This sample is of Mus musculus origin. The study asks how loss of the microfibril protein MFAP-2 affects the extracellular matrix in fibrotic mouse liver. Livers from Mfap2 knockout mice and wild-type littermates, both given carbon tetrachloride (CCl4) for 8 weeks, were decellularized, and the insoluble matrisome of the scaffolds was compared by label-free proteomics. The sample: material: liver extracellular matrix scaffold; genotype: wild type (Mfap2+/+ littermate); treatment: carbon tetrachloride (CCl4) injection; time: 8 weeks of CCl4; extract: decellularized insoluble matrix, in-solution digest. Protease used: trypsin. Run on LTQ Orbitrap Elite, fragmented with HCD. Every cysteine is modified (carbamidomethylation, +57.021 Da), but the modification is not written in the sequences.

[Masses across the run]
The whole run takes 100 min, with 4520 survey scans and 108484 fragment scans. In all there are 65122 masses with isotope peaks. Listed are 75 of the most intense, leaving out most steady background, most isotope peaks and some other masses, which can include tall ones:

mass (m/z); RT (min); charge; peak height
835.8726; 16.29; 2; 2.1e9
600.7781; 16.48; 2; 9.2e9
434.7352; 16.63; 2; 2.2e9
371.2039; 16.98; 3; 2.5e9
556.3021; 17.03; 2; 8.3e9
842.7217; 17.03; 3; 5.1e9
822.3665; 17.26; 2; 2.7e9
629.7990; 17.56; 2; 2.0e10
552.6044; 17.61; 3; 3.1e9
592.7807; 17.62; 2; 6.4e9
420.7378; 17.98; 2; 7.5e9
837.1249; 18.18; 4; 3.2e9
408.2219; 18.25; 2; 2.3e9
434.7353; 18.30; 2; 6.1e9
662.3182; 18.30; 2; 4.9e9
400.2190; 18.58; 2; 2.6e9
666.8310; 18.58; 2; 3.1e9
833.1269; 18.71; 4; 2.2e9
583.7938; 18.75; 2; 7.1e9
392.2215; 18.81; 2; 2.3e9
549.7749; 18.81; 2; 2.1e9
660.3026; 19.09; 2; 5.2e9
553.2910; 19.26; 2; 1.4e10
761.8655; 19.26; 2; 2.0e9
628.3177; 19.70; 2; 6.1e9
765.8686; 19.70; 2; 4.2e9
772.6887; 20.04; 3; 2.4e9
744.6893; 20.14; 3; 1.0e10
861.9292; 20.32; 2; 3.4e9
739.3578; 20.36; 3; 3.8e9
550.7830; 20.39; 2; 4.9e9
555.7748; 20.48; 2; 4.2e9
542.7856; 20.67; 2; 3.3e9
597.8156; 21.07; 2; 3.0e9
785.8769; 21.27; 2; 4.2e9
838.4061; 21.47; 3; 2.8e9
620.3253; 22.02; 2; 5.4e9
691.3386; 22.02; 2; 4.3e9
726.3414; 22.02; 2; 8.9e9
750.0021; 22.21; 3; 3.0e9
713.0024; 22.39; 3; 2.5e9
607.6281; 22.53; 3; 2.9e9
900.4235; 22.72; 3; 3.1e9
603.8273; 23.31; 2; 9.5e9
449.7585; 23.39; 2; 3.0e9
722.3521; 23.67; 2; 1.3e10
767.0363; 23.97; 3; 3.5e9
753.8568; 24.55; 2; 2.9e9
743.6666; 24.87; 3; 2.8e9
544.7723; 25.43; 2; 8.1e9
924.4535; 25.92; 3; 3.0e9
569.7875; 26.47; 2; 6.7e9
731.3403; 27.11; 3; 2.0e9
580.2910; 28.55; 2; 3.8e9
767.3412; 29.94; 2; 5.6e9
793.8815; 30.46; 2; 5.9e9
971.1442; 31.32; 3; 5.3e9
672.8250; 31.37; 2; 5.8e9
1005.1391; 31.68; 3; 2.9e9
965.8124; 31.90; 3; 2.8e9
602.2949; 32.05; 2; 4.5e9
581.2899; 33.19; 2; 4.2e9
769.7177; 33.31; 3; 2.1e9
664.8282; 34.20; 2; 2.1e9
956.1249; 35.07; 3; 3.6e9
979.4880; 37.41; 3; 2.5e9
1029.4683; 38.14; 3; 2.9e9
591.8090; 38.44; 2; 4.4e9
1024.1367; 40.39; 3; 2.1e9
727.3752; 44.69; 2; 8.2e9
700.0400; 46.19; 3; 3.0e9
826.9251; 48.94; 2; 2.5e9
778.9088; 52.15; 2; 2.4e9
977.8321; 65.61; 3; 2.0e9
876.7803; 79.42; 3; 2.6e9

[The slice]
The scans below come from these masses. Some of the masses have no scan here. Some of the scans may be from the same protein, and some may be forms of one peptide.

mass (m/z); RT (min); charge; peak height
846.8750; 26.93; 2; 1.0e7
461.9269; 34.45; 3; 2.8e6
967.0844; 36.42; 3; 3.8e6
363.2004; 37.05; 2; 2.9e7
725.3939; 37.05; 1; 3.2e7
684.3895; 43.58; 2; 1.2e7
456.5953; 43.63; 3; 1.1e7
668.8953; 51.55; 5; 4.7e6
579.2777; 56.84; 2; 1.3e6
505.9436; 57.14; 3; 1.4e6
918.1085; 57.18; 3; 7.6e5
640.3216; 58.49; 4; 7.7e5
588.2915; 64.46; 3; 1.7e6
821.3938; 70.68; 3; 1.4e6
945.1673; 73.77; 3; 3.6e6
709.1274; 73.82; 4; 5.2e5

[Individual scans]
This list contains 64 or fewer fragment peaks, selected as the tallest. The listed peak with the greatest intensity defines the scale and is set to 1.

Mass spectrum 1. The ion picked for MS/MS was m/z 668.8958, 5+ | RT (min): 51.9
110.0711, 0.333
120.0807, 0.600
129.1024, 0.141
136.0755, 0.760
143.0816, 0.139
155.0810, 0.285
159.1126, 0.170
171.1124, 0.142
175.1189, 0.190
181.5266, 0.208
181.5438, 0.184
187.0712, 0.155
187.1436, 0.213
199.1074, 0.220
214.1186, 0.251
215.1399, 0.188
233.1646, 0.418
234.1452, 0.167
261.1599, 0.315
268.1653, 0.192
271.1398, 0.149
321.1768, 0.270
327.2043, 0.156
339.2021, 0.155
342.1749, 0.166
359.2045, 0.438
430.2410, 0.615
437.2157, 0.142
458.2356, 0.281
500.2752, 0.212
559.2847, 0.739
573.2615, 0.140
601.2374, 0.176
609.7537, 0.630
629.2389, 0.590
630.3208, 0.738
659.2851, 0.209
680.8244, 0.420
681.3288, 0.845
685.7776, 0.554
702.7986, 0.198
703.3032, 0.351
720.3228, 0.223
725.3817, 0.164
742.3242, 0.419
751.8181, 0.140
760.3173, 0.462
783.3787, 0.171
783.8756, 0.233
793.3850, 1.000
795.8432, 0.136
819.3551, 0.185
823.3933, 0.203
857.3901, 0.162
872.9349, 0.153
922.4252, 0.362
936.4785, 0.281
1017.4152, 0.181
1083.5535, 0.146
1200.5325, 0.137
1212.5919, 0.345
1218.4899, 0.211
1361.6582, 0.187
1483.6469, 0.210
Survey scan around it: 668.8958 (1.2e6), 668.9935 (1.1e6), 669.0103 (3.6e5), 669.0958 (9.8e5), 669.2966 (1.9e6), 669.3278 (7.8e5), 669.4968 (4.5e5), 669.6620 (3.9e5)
Fragment ions:
110.0711,Imm-H
120.0807,Imm-F
129.1024,y(1)-H2O
171.1124,a(2)
199.1074,b(2)
234.1452,y(2)
268.1653,int IPG
321.1768,y(3)
339.2021,int PGLA
458.2356,y(4)
573.2615,y(5)
601.2374,y(10)-NH3++
609.7537,y(10)++
629.2389,b(11)++
659.2851,y(11)++
685.7776,b(12)++
702.7986,y(12)++
703.3032,y(6)-NH3
720.3228,y(6)
742.3242,b(13)++
760.3173,y(13)++
795.8432,y(14)++
819.3551,b(15)++
857.3901,y(7)
1017.4152,y(8)
1218.4899,y(10)
1483.6469,b(13)
Best match: TPEDTAEDTCHLIPGLADSVSNCHFN[Deamidated]HSSK
Confidence: confident, 98%
Close rivals: n/a

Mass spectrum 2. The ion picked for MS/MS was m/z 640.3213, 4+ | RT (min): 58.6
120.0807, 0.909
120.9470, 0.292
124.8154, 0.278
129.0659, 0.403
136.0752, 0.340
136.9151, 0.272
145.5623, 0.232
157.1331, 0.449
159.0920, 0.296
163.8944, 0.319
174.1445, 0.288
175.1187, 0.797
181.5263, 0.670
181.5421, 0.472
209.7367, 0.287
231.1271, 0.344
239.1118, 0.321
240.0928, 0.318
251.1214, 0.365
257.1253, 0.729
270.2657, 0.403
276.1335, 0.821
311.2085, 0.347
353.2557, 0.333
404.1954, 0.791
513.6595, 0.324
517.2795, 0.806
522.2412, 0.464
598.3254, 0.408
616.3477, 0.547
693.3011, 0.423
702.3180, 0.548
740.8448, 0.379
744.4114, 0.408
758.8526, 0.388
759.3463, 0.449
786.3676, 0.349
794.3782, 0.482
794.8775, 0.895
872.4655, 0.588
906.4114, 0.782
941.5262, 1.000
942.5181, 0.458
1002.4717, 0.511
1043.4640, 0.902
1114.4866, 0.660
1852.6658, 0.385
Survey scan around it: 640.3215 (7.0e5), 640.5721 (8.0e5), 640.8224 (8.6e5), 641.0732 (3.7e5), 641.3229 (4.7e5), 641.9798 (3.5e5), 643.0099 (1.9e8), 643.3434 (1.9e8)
Fragment ions:
120.0807,Imm-F
175.1187,y(1)
257.1253,int QQ
276.1335,b(2)
404.1954,b(3)
517.2795,b(4)
522.2412,y(8)++
598.3254,b(5)-H2O
616.3477,b(5)
693.3011,y(12)-H2O++
702.3180,y(12)++
744.4114,b(6)
758.8526,y(13)++
794.3782,y(14)++
794.8775,y(14)++ isotope
872.4655,b(7)
906.4114,y(7)
1043.4640,y(8)
1114.4866,y(9)
Best match: FQQLVQQVALGTMAHCQNLTDR
Confidence: confident, 99%
Close rivals: n/a

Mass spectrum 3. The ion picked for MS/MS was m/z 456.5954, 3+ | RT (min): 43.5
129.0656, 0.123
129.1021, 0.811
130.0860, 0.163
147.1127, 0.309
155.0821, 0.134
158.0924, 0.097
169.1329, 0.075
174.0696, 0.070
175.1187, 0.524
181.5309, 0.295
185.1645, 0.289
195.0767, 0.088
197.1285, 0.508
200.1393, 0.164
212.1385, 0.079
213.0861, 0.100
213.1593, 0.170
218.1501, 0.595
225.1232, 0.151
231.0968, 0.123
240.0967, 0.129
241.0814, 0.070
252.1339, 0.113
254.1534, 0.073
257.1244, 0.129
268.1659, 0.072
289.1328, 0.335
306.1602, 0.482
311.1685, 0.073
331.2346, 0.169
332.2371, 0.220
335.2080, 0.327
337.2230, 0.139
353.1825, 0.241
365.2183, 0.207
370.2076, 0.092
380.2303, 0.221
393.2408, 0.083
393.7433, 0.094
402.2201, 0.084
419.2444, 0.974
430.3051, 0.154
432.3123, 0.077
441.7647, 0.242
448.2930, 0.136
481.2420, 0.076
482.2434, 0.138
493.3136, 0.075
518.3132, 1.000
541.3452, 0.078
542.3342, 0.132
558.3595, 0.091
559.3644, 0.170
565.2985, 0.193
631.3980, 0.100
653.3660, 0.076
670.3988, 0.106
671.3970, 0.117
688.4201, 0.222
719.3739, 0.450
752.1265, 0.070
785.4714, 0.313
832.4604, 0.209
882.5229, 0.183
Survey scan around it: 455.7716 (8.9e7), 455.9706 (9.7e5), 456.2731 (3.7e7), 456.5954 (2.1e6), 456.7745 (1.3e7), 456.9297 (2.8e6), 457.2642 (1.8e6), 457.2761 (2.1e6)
Fragment ions:
155.0821,int PG
158.0924,y(1)-NH3
175.1187,y(1)
185.1645,int IV-CO
213.1593,int IV
231.0968,a(2)
241.0814,b(2)-H2O
252.1339,int PPG
268.1659,int PGI
289.1328,y(2)-NH3
306.1602,y(2)
365.2183,int PPGI
380.2303,int KPPG
393.2408,y(7)++
402.2201,y(3)-NH3
419.2444,y(3)
441.7647,y(8)++
518.3132,y(4)
565.2985,b(5)-H2O
631.3980,y(5)
671.3970,y(6)-NH3
688.4201,y(6)
719.3739,b(7)-H2O
785.4714,y(7)
832.4604,b(8)-H2O
882.5229,y(8)
Best match: EEVKPPGIVIMR
Confidence: confident, 99%
Close rivals: n/a

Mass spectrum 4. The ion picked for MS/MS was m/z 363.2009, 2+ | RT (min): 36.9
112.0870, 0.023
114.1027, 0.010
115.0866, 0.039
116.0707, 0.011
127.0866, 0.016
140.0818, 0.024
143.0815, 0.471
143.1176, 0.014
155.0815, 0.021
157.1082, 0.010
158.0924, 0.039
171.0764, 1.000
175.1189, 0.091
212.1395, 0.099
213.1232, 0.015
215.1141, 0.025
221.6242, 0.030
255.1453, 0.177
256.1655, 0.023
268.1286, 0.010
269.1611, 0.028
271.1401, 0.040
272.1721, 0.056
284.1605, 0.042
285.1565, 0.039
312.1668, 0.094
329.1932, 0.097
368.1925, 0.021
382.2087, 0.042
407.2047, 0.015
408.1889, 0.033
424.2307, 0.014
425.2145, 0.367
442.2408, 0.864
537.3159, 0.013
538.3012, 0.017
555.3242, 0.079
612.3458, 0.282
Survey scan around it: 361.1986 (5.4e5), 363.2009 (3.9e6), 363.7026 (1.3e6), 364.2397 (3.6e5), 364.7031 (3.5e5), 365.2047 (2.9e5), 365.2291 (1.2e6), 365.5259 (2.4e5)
Fragment ions:
112.0870,Imm-R-NH3
157.1082,y(1)-H2O
158.0924,y(1)-NH3
175.1189,y(1)
255.1453,y(2)-NH3
272.1721,y(2)
312.1668,y(3)-NH3
329.1932,y(3)
Best match: GEPLGPR
Confidence: probable, 90%
Close rivals: n/a

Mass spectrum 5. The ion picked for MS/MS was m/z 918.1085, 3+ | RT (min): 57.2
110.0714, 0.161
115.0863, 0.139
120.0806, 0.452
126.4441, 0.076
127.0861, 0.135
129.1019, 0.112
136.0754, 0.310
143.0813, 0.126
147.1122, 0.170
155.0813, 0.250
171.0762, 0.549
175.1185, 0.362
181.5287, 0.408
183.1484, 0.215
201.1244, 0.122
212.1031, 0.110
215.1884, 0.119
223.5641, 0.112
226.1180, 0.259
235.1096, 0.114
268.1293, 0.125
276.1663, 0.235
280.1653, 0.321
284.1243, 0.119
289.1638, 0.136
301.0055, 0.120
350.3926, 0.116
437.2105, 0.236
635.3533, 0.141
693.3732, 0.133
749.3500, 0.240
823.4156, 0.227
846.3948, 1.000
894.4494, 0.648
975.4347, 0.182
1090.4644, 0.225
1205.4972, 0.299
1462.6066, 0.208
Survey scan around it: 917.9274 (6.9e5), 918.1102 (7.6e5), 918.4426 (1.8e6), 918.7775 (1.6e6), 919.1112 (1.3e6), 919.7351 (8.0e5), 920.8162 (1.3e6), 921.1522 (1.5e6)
Fragment ions:
110.0714,Imm-H
127.0861,int PG-CO
155.0813,int PG
175.1185,y(1)
201.1244,int LS
212.1031,int PGG
276.1663,y(2)
284.1243,int EPG
437.2105,b(4)
635.3533,b(6)
749.3500,y(7)
823.4156,b(8)
846.3948,y(8)
894.4494,b(9)
975.4347,y(9)
1090.4644,y(10)
1205.4972,y(11)
1462.6066,y(14)
Best match: LGQ[Deamidated]HVVGMAPLSVGSLDDEPGGETETR
Confidence: probable, 85%
Close rivals: n/a

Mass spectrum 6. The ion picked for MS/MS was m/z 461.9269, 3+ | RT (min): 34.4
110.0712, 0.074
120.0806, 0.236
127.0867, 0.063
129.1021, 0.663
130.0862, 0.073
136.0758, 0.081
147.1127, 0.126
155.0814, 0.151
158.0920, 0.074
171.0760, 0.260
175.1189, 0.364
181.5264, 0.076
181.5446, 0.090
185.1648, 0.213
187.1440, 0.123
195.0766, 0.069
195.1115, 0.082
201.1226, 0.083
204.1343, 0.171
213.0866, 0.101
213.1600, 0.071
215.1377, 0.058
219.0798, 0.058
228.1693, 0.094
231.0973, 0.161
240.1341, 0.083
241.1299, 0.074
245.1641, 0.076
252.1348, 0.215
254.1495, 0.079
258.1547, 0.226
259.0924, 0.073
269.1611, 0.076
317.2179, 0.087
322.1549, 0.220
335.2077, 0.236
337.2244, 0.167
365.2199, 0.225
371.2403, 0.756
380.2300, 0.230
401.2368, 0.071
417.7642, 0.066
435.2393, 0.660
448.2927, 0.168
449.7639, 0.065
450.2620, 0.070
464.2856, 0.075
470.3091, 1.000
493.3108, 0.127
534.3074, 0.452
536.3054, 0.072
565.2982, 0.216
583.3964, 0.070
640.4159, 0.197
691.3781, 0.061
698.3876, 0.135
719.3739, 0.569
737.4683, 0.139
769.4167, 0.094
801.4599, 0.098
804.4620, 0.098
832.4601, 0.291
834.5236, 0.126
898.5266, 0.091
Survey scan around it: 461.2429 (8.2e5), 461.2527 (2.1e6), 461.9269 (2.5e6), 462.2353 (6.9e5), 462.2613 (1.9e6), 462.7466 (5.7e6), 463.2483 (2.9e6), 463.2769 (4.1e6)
Against scan 3, this peptide measures about 15.99 Da heavier. Shared peaks include scan 3's y(1). Shifted by that mass, divided by the ion's charge: that scan's y(2) to 322.1549, y(3) to 435.2393, y(4) to 534.3074, y(7) to 801.4599, y(7)++ to 401.2368.
Fragment ions:
158.0920,y(1)-NH3
175.1189,y(1)
231.0973,a(2)
252.1348,int PPG
258.1547,y(2)-CH4SO
259.0924,b(2)
322.1549,y(2)
365.2199,int PPGI
371.2403,y(3)-CH4SO
380.2300,int KPPG
401.2368,y(7)++
417.7642,y(8)-CH4SO++
435.2393,y(3)
449.7639,y(8)++
450.2620,y(8)++ isotope
464.2856,int PPGIV
470.3091,y(4)-CH4SO
534.3074,y(4)
565.2982,b(5)-H2O
583.3964,y(5)-CH4SO
640.4159,y(6)-CH4SO
719.3739,b(7)-H2O
737.4683,y(7)-CH4SO
801.4599,y(7)
832.4601,b(8)-H2O
834.5236,y(8)-CH4SO
898.5266,y(8)
Best match: EEVKPPGIVIM[Oxidation]R
Confidence: confident, 99%
Close rivals: n/a

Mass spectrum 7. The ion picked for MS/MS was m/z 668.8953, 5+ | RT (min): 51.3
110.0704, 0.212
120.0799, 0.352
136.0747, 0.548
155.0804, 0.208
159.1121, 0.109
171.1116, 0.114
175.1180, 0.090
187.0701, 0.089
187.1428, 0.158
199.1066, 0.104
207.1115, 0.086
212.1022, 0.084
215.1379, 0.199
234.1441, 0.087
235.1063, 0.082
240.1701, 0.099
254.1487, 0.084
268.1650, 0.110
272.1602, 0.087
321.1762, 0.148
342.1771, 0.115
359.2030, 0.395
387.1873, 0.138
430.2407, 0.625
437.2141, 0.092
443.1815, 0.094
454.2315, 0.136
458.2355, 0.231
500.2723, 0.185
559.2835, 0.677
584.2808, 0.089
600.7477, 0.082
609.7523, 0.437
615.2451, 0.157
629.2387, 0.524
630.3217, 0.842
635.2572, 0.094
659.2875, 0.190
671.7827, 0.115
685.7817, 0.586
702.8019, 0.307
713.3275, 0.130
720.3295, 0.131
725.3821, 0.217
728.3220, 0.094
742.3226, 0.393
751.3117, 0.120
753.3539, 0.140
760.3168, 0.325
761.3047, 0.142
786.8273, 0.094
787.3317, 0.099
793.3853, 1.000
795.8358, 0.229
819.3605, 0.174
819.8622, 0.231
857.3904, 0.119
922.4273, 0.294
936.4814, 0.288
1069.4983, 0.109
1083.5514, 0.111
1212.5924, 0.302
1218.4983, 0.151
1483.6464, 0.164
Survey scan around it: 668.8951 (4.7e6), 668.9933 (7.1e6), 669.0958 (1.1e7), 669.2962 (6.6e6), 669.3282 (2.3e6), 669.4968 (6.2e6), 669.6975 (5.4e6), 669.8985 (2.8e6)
The same precursor as scan 1. Shared peaks include that scan's y(6), y(7), y(10), y(10)++, y(11)++, y(12)++, y(13)++ and y(14)++.
Fragment ions:
110.0704,Imm-H
120.0799,Imm-F
171.1116,a(2)
199.1066,b(2)
234.1441,y(2)
268.1650,int IPG
321.1762,y(3)
387.1873,int LADS
443.1815,b(4)
454.2315,int PGLAD
458.2355,y(4)
600.7477,y(10)-H2O++
609.7523,y(10)++
629.2387,b(11)++
659.2875,y(11)++
685.7817,b(12)++
702.8019,y(12)++
720.3295,y(6)
742.3226,b(13)++
751.3117,y(13)-H2O++
760.3168,y(13)++
786.8273,y(14)-H2O++
787.3317,y(14)-H2O++ isotope
795.8358,y(14)++
819.3605,b(15)++
819.8622,b(15)++ isotope
857.3904,y(7)
1218.4983,y(10)
1483.6464,b(13)
Best match: TPEDTAEDTCHLIPGLADSVSNCHFN[Deamidated]HSSK
Confidence: probable, 95%
Close rivals: n/a

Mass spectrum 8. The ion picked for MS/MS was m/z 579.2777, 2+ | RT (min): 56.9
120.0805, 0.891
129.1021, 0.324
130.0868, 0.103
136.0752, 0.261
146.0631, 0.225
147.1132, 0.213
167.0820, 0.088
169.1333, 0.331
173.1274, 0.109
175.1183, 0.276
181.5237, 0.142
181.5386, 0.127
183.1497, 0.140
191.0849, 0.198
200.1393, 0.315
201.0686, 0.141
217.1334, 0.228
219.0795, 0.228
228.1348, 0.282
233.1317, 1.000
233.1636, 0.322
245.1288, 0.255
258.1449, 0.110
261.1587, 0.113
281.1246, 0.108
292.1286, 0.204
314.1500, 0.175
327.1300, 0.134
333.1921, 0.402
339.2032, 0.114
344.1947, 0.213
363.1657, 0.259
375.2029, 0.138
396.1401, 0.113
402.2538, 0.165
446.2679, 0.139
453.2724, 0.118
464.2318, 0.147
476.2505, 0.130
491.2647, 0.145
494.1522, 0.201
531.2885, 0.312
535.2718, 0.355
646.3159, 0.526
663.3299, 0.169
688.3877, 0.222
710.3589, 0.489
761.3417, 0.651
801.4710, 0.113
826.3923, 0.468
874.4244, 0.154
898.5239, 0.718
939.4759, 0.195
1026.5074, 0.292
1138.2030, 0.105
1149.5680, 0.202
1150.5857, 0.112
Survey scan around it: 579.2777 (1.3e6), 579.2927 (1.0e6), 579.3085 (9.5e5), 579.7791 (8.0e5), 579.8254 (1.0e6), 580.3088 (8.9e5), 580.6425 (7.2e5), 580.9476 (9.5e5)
Fragment ions:
129.1021,y(1)-H2O
130.0868,y(1)-NH3
136.0752,Imm-Y
147.1132,y(1)
191.0849,a(2)
201.0686,b(2)-H2O
219.0795,b(2)
314.1500,b(3)-H2O
333.1921,y(2)
363.1657,int YQA
464.2318,y(3)
476.2505,int IYQA
535.2718,y(4)
663.3299,y(5)
826.3923,y(6)
939.4759,y(7)
1026.5074,y(8)
Best match: MSIYQAMWK
Confidence: confident, 99%
Close rivals: n/a

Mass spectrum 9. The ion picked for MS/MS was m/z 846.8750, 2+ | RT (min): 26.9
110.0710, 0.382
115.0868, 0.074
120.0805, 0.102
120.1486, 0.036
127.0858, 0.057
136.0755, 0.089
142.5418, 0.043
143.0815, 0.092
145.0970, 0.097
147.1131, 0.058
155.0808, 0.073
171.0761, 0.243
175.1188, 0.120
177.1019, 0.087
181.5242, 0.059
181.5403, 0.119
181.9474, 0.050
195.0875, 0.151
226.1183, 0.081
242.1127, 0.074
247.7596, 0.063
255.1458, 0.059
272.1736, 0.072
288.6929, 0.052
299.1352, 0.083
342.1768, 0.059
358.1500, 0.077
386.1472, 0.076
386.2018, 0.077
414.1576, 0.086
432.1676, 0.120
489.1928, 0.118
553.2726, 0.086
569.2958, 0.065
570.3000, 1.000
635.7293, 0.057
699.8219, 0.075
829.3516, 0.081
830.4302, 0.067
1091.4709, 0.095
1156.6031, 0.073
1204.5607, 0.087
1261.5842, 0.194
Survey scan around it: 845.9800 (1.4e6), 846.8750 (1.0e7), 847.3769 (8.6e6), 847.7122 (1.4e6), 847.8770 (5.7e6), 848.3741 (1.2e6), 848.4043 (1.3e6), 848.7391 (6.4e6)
Fragment ions:
110.0710,Imm-H
136.0755,Imm-Y
175.1188,y(1)
195.0875,int HG
255.1458,y(2)-NH3
272.1736,y(2)
299.1352,int PNS
342.1768,y(3)-NH3
358.1500,int YHG
414.1576,b(3)-H2O
432.1676,b(3)
489.1928,b(4)
553.2726,y(5)-NH3
570.3000,y(5)
699.8219,y(12)++
1091.4709,y(9)
1204.5607,y(10)
1261.5842,y(11)
Best match: MYHGIQDYDPNSPR
Confidence: confident, 99%
Close rivals: n/a

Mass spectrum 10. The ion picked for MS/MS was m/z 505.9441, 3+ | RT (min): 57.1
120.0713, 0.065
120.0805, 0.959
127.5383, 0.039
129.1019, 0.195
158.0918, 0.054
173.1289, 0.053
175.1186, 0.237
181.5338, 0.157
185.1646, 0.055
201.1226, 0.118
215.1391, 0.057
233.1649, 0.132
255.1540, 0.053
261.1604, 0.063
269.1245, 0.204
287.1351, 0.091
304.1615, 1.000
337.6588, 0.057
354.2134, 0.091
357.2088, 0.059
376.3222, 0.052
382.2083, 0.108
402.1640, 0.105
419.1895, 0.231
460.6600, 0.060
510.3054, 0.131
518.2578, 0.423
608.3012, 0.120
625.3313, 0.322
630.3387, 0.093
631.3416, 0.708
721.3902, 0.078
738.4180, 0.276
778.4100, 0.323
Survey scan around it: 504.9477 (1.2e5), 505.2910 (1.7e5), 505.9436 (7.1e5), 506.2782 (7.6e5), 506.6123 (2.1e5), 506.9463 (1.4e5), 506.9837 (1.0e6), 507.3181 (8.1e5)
Fragment ions:
120.0805,Imm-F
158.0918,y(1)-NH3
175.1186,y(1)
201.1226,a(2)
233.1649,int IF-CO
261.1604,int IF
269.1245,int PGN
287.1351,y(2)-NH3
304.1615,y(2)
382.2083,int PGNI
402.1640,y(3)-NH3
419.1895,y(3)
518.2578,y(4)
608.3012,b(6)-NH3
625.3313,b(6)
631.3416,y(5)
721.3902,b(7)-NH3
738.4180,b(7)
778.4100,y(6)
Best match: DLKPGNIFLVDER
Confidence: confident, 99%
Close rivals: n/a

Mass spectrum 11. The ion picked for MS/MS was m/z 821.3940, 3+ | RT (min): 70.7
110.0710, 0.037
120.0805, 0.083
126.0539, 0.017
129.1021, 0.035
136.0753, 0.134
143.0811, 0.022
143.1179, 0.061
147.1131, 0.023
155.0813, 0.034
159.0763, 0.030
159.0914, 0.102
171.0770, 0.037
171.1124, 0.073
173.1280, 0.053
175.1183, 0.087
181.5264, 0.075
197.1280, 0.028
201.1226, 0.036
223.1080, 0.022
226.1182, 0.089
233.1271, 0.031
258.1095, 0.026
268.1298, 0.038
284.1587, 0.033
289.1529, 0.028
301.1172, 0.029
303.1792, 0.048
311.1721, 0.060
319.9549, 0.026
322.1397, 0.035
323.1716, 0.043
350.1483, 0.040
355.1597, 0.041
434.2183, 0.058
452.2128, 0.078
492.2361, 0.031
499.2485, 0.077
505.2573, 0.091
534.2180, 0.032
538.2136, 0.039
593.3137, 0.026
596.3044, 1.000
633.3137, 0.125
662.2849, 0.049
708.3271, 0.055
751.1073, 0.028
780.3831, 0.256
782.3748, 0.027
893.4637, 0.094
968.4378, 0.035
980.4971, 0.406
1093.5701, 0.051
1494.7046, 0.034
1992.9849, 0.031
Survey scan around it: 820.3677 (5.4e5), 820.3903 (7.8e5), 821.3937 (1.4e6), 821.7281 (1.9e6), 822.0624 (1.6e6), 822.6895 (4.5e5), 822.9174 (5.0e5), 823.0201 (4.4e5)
Fragment ions:
120.0805,Imm-F
136.0753,Imm-Y
143.1179,a(2)
159.0763,int TG
171.1124,b(2)
173.1280,int VT-CO
175.1183,y(1)
201.1226,int VT
303.1792,y(2)
311.1721,b(4)-H2O
322.1397,int TGY
434.2183,y(3)
492.2361,b(5)
505.2573,y(4)
534.2180,int PYTGD
633.3137,y(5)
708.3271,b(7)
780.3831,y(6)
893.4637,y(7)
968.4378,b(9)
980.4971,y(8)
1093.5701,y(9)
Best match: AVTGYTDPYTGDQISLFQAMQR
Confidence: confident, 99%
Close rivals: n/a

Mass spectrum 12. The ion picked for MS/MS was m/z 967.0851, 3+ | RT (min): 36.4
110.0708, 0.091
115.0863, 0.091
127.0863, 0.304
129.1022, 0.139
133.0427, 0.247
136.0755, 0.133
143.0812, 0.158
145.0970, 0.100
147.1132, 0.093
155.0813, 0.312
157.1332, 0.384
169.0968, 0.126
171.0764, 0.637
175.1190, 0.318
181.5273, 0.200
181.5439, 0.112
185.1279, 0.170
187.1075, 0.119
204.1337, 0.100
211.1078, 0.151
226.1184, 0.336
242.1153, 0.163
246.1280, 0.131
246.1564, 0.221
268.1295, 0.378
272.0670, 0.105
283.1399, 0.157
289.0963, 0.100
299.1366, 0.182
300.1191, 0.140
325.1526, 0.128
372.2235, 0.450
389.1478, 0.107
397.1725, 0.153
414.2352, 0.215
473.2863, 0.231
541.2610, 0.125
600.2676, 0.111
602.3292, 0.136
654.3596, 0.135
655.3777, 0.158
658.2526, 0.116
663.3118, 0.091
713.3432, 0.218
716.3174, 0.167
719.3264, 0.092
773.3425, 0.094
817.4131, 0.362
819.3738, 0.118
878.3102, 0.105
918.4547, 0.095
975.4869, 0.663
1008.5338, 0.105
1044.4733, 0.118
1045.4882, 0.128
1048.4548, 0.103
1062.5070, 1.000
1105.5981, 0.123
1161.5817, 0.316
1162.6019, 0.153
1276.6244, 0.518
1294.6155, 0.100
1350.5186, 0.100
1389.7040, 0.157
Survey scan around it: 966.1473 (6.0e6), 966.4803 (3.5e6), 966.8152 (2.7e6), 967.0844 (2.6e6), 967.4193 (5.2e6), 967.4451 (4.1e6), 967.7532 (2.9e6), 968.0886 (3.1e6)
Fragment ions:
110.0708,Imm-H
133.0427,Imm-C(cam)
157.1332,a(2)
175.1190,y(1)
185.1279,b(2)
246.1564,y(2)
389.1478,int CID
473.2863,y(4)
602.3292,y(5)
716.3174,b(6)
773.3425,b(7)
817.4131,y(7)
918.4547,y(8)
975.4869,y(9)
1045.4882,y(10)-NH3
1062.5070,y(10)
1161.5817,y(11)
1276.6244,y(12)
1350.5186,b(12)
1389.7040,y(13)
Best match: AISCHFGSSDCQCIDVSGTSQENIAR
Confidence: confident, 99%
Close rivals: n/a

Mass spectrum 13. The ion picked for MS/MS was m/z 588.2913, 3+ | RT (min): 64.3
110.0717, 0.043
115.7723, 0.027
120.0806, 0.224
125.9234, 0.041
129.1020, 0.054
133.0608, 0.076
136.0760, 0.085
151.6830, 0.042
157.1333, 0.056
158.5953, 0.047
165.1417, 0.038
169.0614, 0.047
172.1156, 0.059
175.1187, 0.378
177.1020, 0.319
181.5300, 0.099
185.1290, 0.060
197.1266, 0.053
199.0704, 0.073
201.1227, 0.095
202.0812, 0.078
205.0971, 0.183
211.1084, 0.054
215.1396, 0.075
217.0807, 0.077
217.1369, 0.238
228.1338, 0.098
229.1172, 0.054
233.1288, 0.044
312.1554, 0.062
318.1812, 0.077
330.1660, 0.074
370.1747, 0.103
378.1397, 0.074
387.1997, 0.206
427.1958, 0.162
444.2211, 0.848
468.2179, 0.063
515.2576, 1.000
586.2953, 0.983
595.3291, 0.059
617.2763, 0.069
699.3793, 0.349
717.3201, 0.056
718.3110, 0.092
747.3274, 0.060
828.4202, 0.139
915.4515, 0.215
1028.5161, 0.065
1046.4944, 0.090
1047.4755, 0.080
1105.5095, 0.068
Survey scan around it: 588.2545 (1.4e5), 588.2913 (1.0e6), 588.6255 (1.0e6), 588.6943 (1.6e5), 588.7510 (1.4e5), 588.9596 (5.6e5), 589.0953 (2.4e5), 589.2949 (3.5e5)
Fragment ions:
120.0806,Imm-F
157.1333,int LA-CO
175.1187,y(1)
177.1020,a(2)
185.1290,int LA
199.0704,int SE-H2O
201.1227,int LS
202.0812,int NS
205.0971,b(2)
217.0807,int SE
228.1338,int LN
312.1554,int SEL-H2O
318.1812,b(3)
330.1660,int SEL
370.1747,y(3)-NH3
387.1997,y(3)
427.1958,y(4)-NH3
444.2211,y(4)
515.2576,y(5)
586.2953,y(6)
699.3793,y(7)
717.3201,b(7)-H2O
718.3110,b(7)-NH3
828.4202,y(8)
915.4515,y(9)
Best match: GFLNSSELSELAAGPDR
Confidence: confident, 99%
Close rivals: n/a

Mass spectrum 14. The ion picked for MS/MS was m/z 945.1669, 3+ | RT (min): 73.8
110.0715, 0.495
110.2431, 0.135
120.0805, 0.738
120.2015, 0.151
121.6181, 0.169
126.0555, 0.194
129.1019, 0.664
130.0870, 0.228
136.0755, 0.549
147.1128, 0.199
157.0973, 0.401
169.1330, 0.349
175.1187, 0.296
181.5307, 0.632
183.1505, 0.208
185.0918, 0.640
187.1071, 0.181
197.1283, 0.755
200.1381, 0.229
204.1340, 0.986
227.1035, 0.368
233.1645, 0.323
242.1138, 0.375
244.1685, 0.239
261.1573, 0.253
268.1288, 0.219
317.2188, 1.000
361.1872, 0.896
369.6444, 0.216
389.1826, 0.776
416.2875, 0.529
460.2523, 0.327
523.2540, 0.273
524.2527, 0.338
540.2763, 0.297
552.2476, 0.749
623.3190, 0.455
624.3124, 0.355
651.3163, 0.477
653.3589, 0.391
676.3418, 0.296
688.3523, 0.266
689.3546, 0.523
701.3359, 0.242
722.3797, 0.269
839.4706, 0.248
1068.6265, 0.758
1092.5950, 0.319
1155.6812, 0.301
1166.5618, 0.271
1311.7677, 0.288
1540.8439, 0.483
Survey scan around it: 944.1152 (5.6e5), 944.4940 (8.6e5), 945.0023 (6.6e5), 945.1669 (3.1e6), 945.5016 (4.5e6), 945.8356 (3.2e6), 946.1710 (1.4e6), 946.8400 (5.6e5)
Fragment ions:
110.0715,Imm-H
120.0805,Imm-F
129.1019,y(1)-H2O
130.0870,y(1)-NH3
136.0755,Imm-Y
147.1128,y(1)
169.1330,a(2)
187.1071,y(2)-NH3
197.1283,b(2)
204.1340,y(2)
242.1138,int PSG
317.2188,y(3)
389.1826,int PSGF
416.2875,y(4)
540.2763,int PSLQN
552.2476,int PSGFY
623.3190,a(6)
651.3163,b(6)
653.3589,int PSLQNL
839.4706,y(16)++
1068.6265,y(10)
1155.6812,y(11)
Best match: VPSGFYVGSYVHGVTQSPSLQNLVLGK
Confidence: probable, 90%
Close rivals: n/a

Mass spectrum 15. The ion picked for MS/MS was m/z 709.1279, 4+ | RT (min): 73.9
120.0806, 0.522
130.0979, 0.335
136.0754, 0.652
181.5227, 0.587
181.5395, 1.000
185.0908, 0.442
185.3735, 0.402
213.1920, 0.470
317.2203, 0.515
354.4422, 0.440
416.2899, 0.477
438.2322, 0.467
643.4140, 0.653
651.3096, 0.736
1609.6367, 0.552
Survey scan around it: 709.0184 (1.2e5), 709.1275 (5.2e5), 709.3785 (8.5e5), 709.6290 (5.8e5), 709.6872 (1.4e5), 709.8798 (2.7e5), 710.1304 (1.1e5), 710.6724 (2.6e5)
Same neutral mass as scan 14, at another charge and at about the same time. The peaks in common include scan 14's b(6), y(3) and y(4).
Fragment ions:
120.0806,Imm-F
136.0754,Imm-Y
185.0908,int PS
317.2203,y(3)
416.2899,y(4)
643.4140,y(6)
651.3096,b(6)
Best match: VPSGFYVGSYVHGVTQSPSLQNLVLGK
Confidence: possible, 60%
Close rivals: n/a

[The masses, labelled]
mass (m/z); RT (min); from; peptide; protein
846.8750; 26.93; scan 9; MYHGIQDYDPNSPR; Phyh
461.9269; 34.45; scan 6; EEVKPPGIVIM[Oxidation]R; Phyh
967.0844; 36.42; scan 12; AISCHFGSSDCQCIDVSGTSQENIAR; Phyh
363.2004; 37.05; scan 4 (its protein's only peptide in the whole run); GEPLGPR; Arfgef3 (rests on one peptide)
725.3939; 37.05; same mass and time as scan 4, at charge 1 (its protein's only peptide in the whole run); GEPLGPR; Arfgef3 (rests on one peptide)
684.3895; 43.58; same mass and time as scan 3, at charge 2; EEVKPPGIVIMR; Phyh
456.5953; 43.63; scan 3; EEVKPPGIVIMR; Phyh
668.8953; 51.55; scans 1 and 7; TPEDTAEDTCHLIPGLADSVSNCHFN[Deamidated]HSSK; Lpl
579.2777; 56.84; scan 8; MSIYQAMWK; Eppk1
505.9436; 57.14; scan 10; DLKPGNIFLVDER; Eif2ak2
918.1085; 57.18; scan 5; LGQ[Deamidated]HVVGMAPLSVGSLDDEPGGETETR; Tsfm
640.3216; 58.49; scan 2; FQQLVQQVALGTMAHCQNLTDR; Tsfm
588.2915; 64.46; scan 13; GFLNSSELSELAAGPDR; Tsfm
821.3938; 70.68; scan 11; AVTGYTDPYTGDQISLFQAMQR; Eppk1
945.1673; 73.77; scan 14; VPSGFYVGSYVHGVTQSPSLQNLVLGK; Tsfm
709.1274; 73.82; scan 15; VPSGFYVGSYVHGVTQSPSLQNLVLGK (uncertain); Tsfm, if the peptide is right

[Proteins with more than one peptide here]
- Scans 2, 5, 13 and 14: 4 peptides of Elongation factor Ts, mitochondrial (Tsfm, Q9CZR8). These scans cover residues 133-154, 161-177, 206-232 and 255-281 of its 324 residues. Scan 15 may belong here too.
- Scans 3, 6, 9 and 12: 3 peptides of Phytanoyl-CoA dioxygenase, peroxisomal (Phyh, O35386). These scans cover residues 91-102, 232-245 and 277-302 of its 338 residues.
- Scans 8 and 11: 2 peptides of Epiplakin (Eppk1, Q8R0W0). These scans cover residues 2251-2259 and 2314-2335 of its 6548 residues.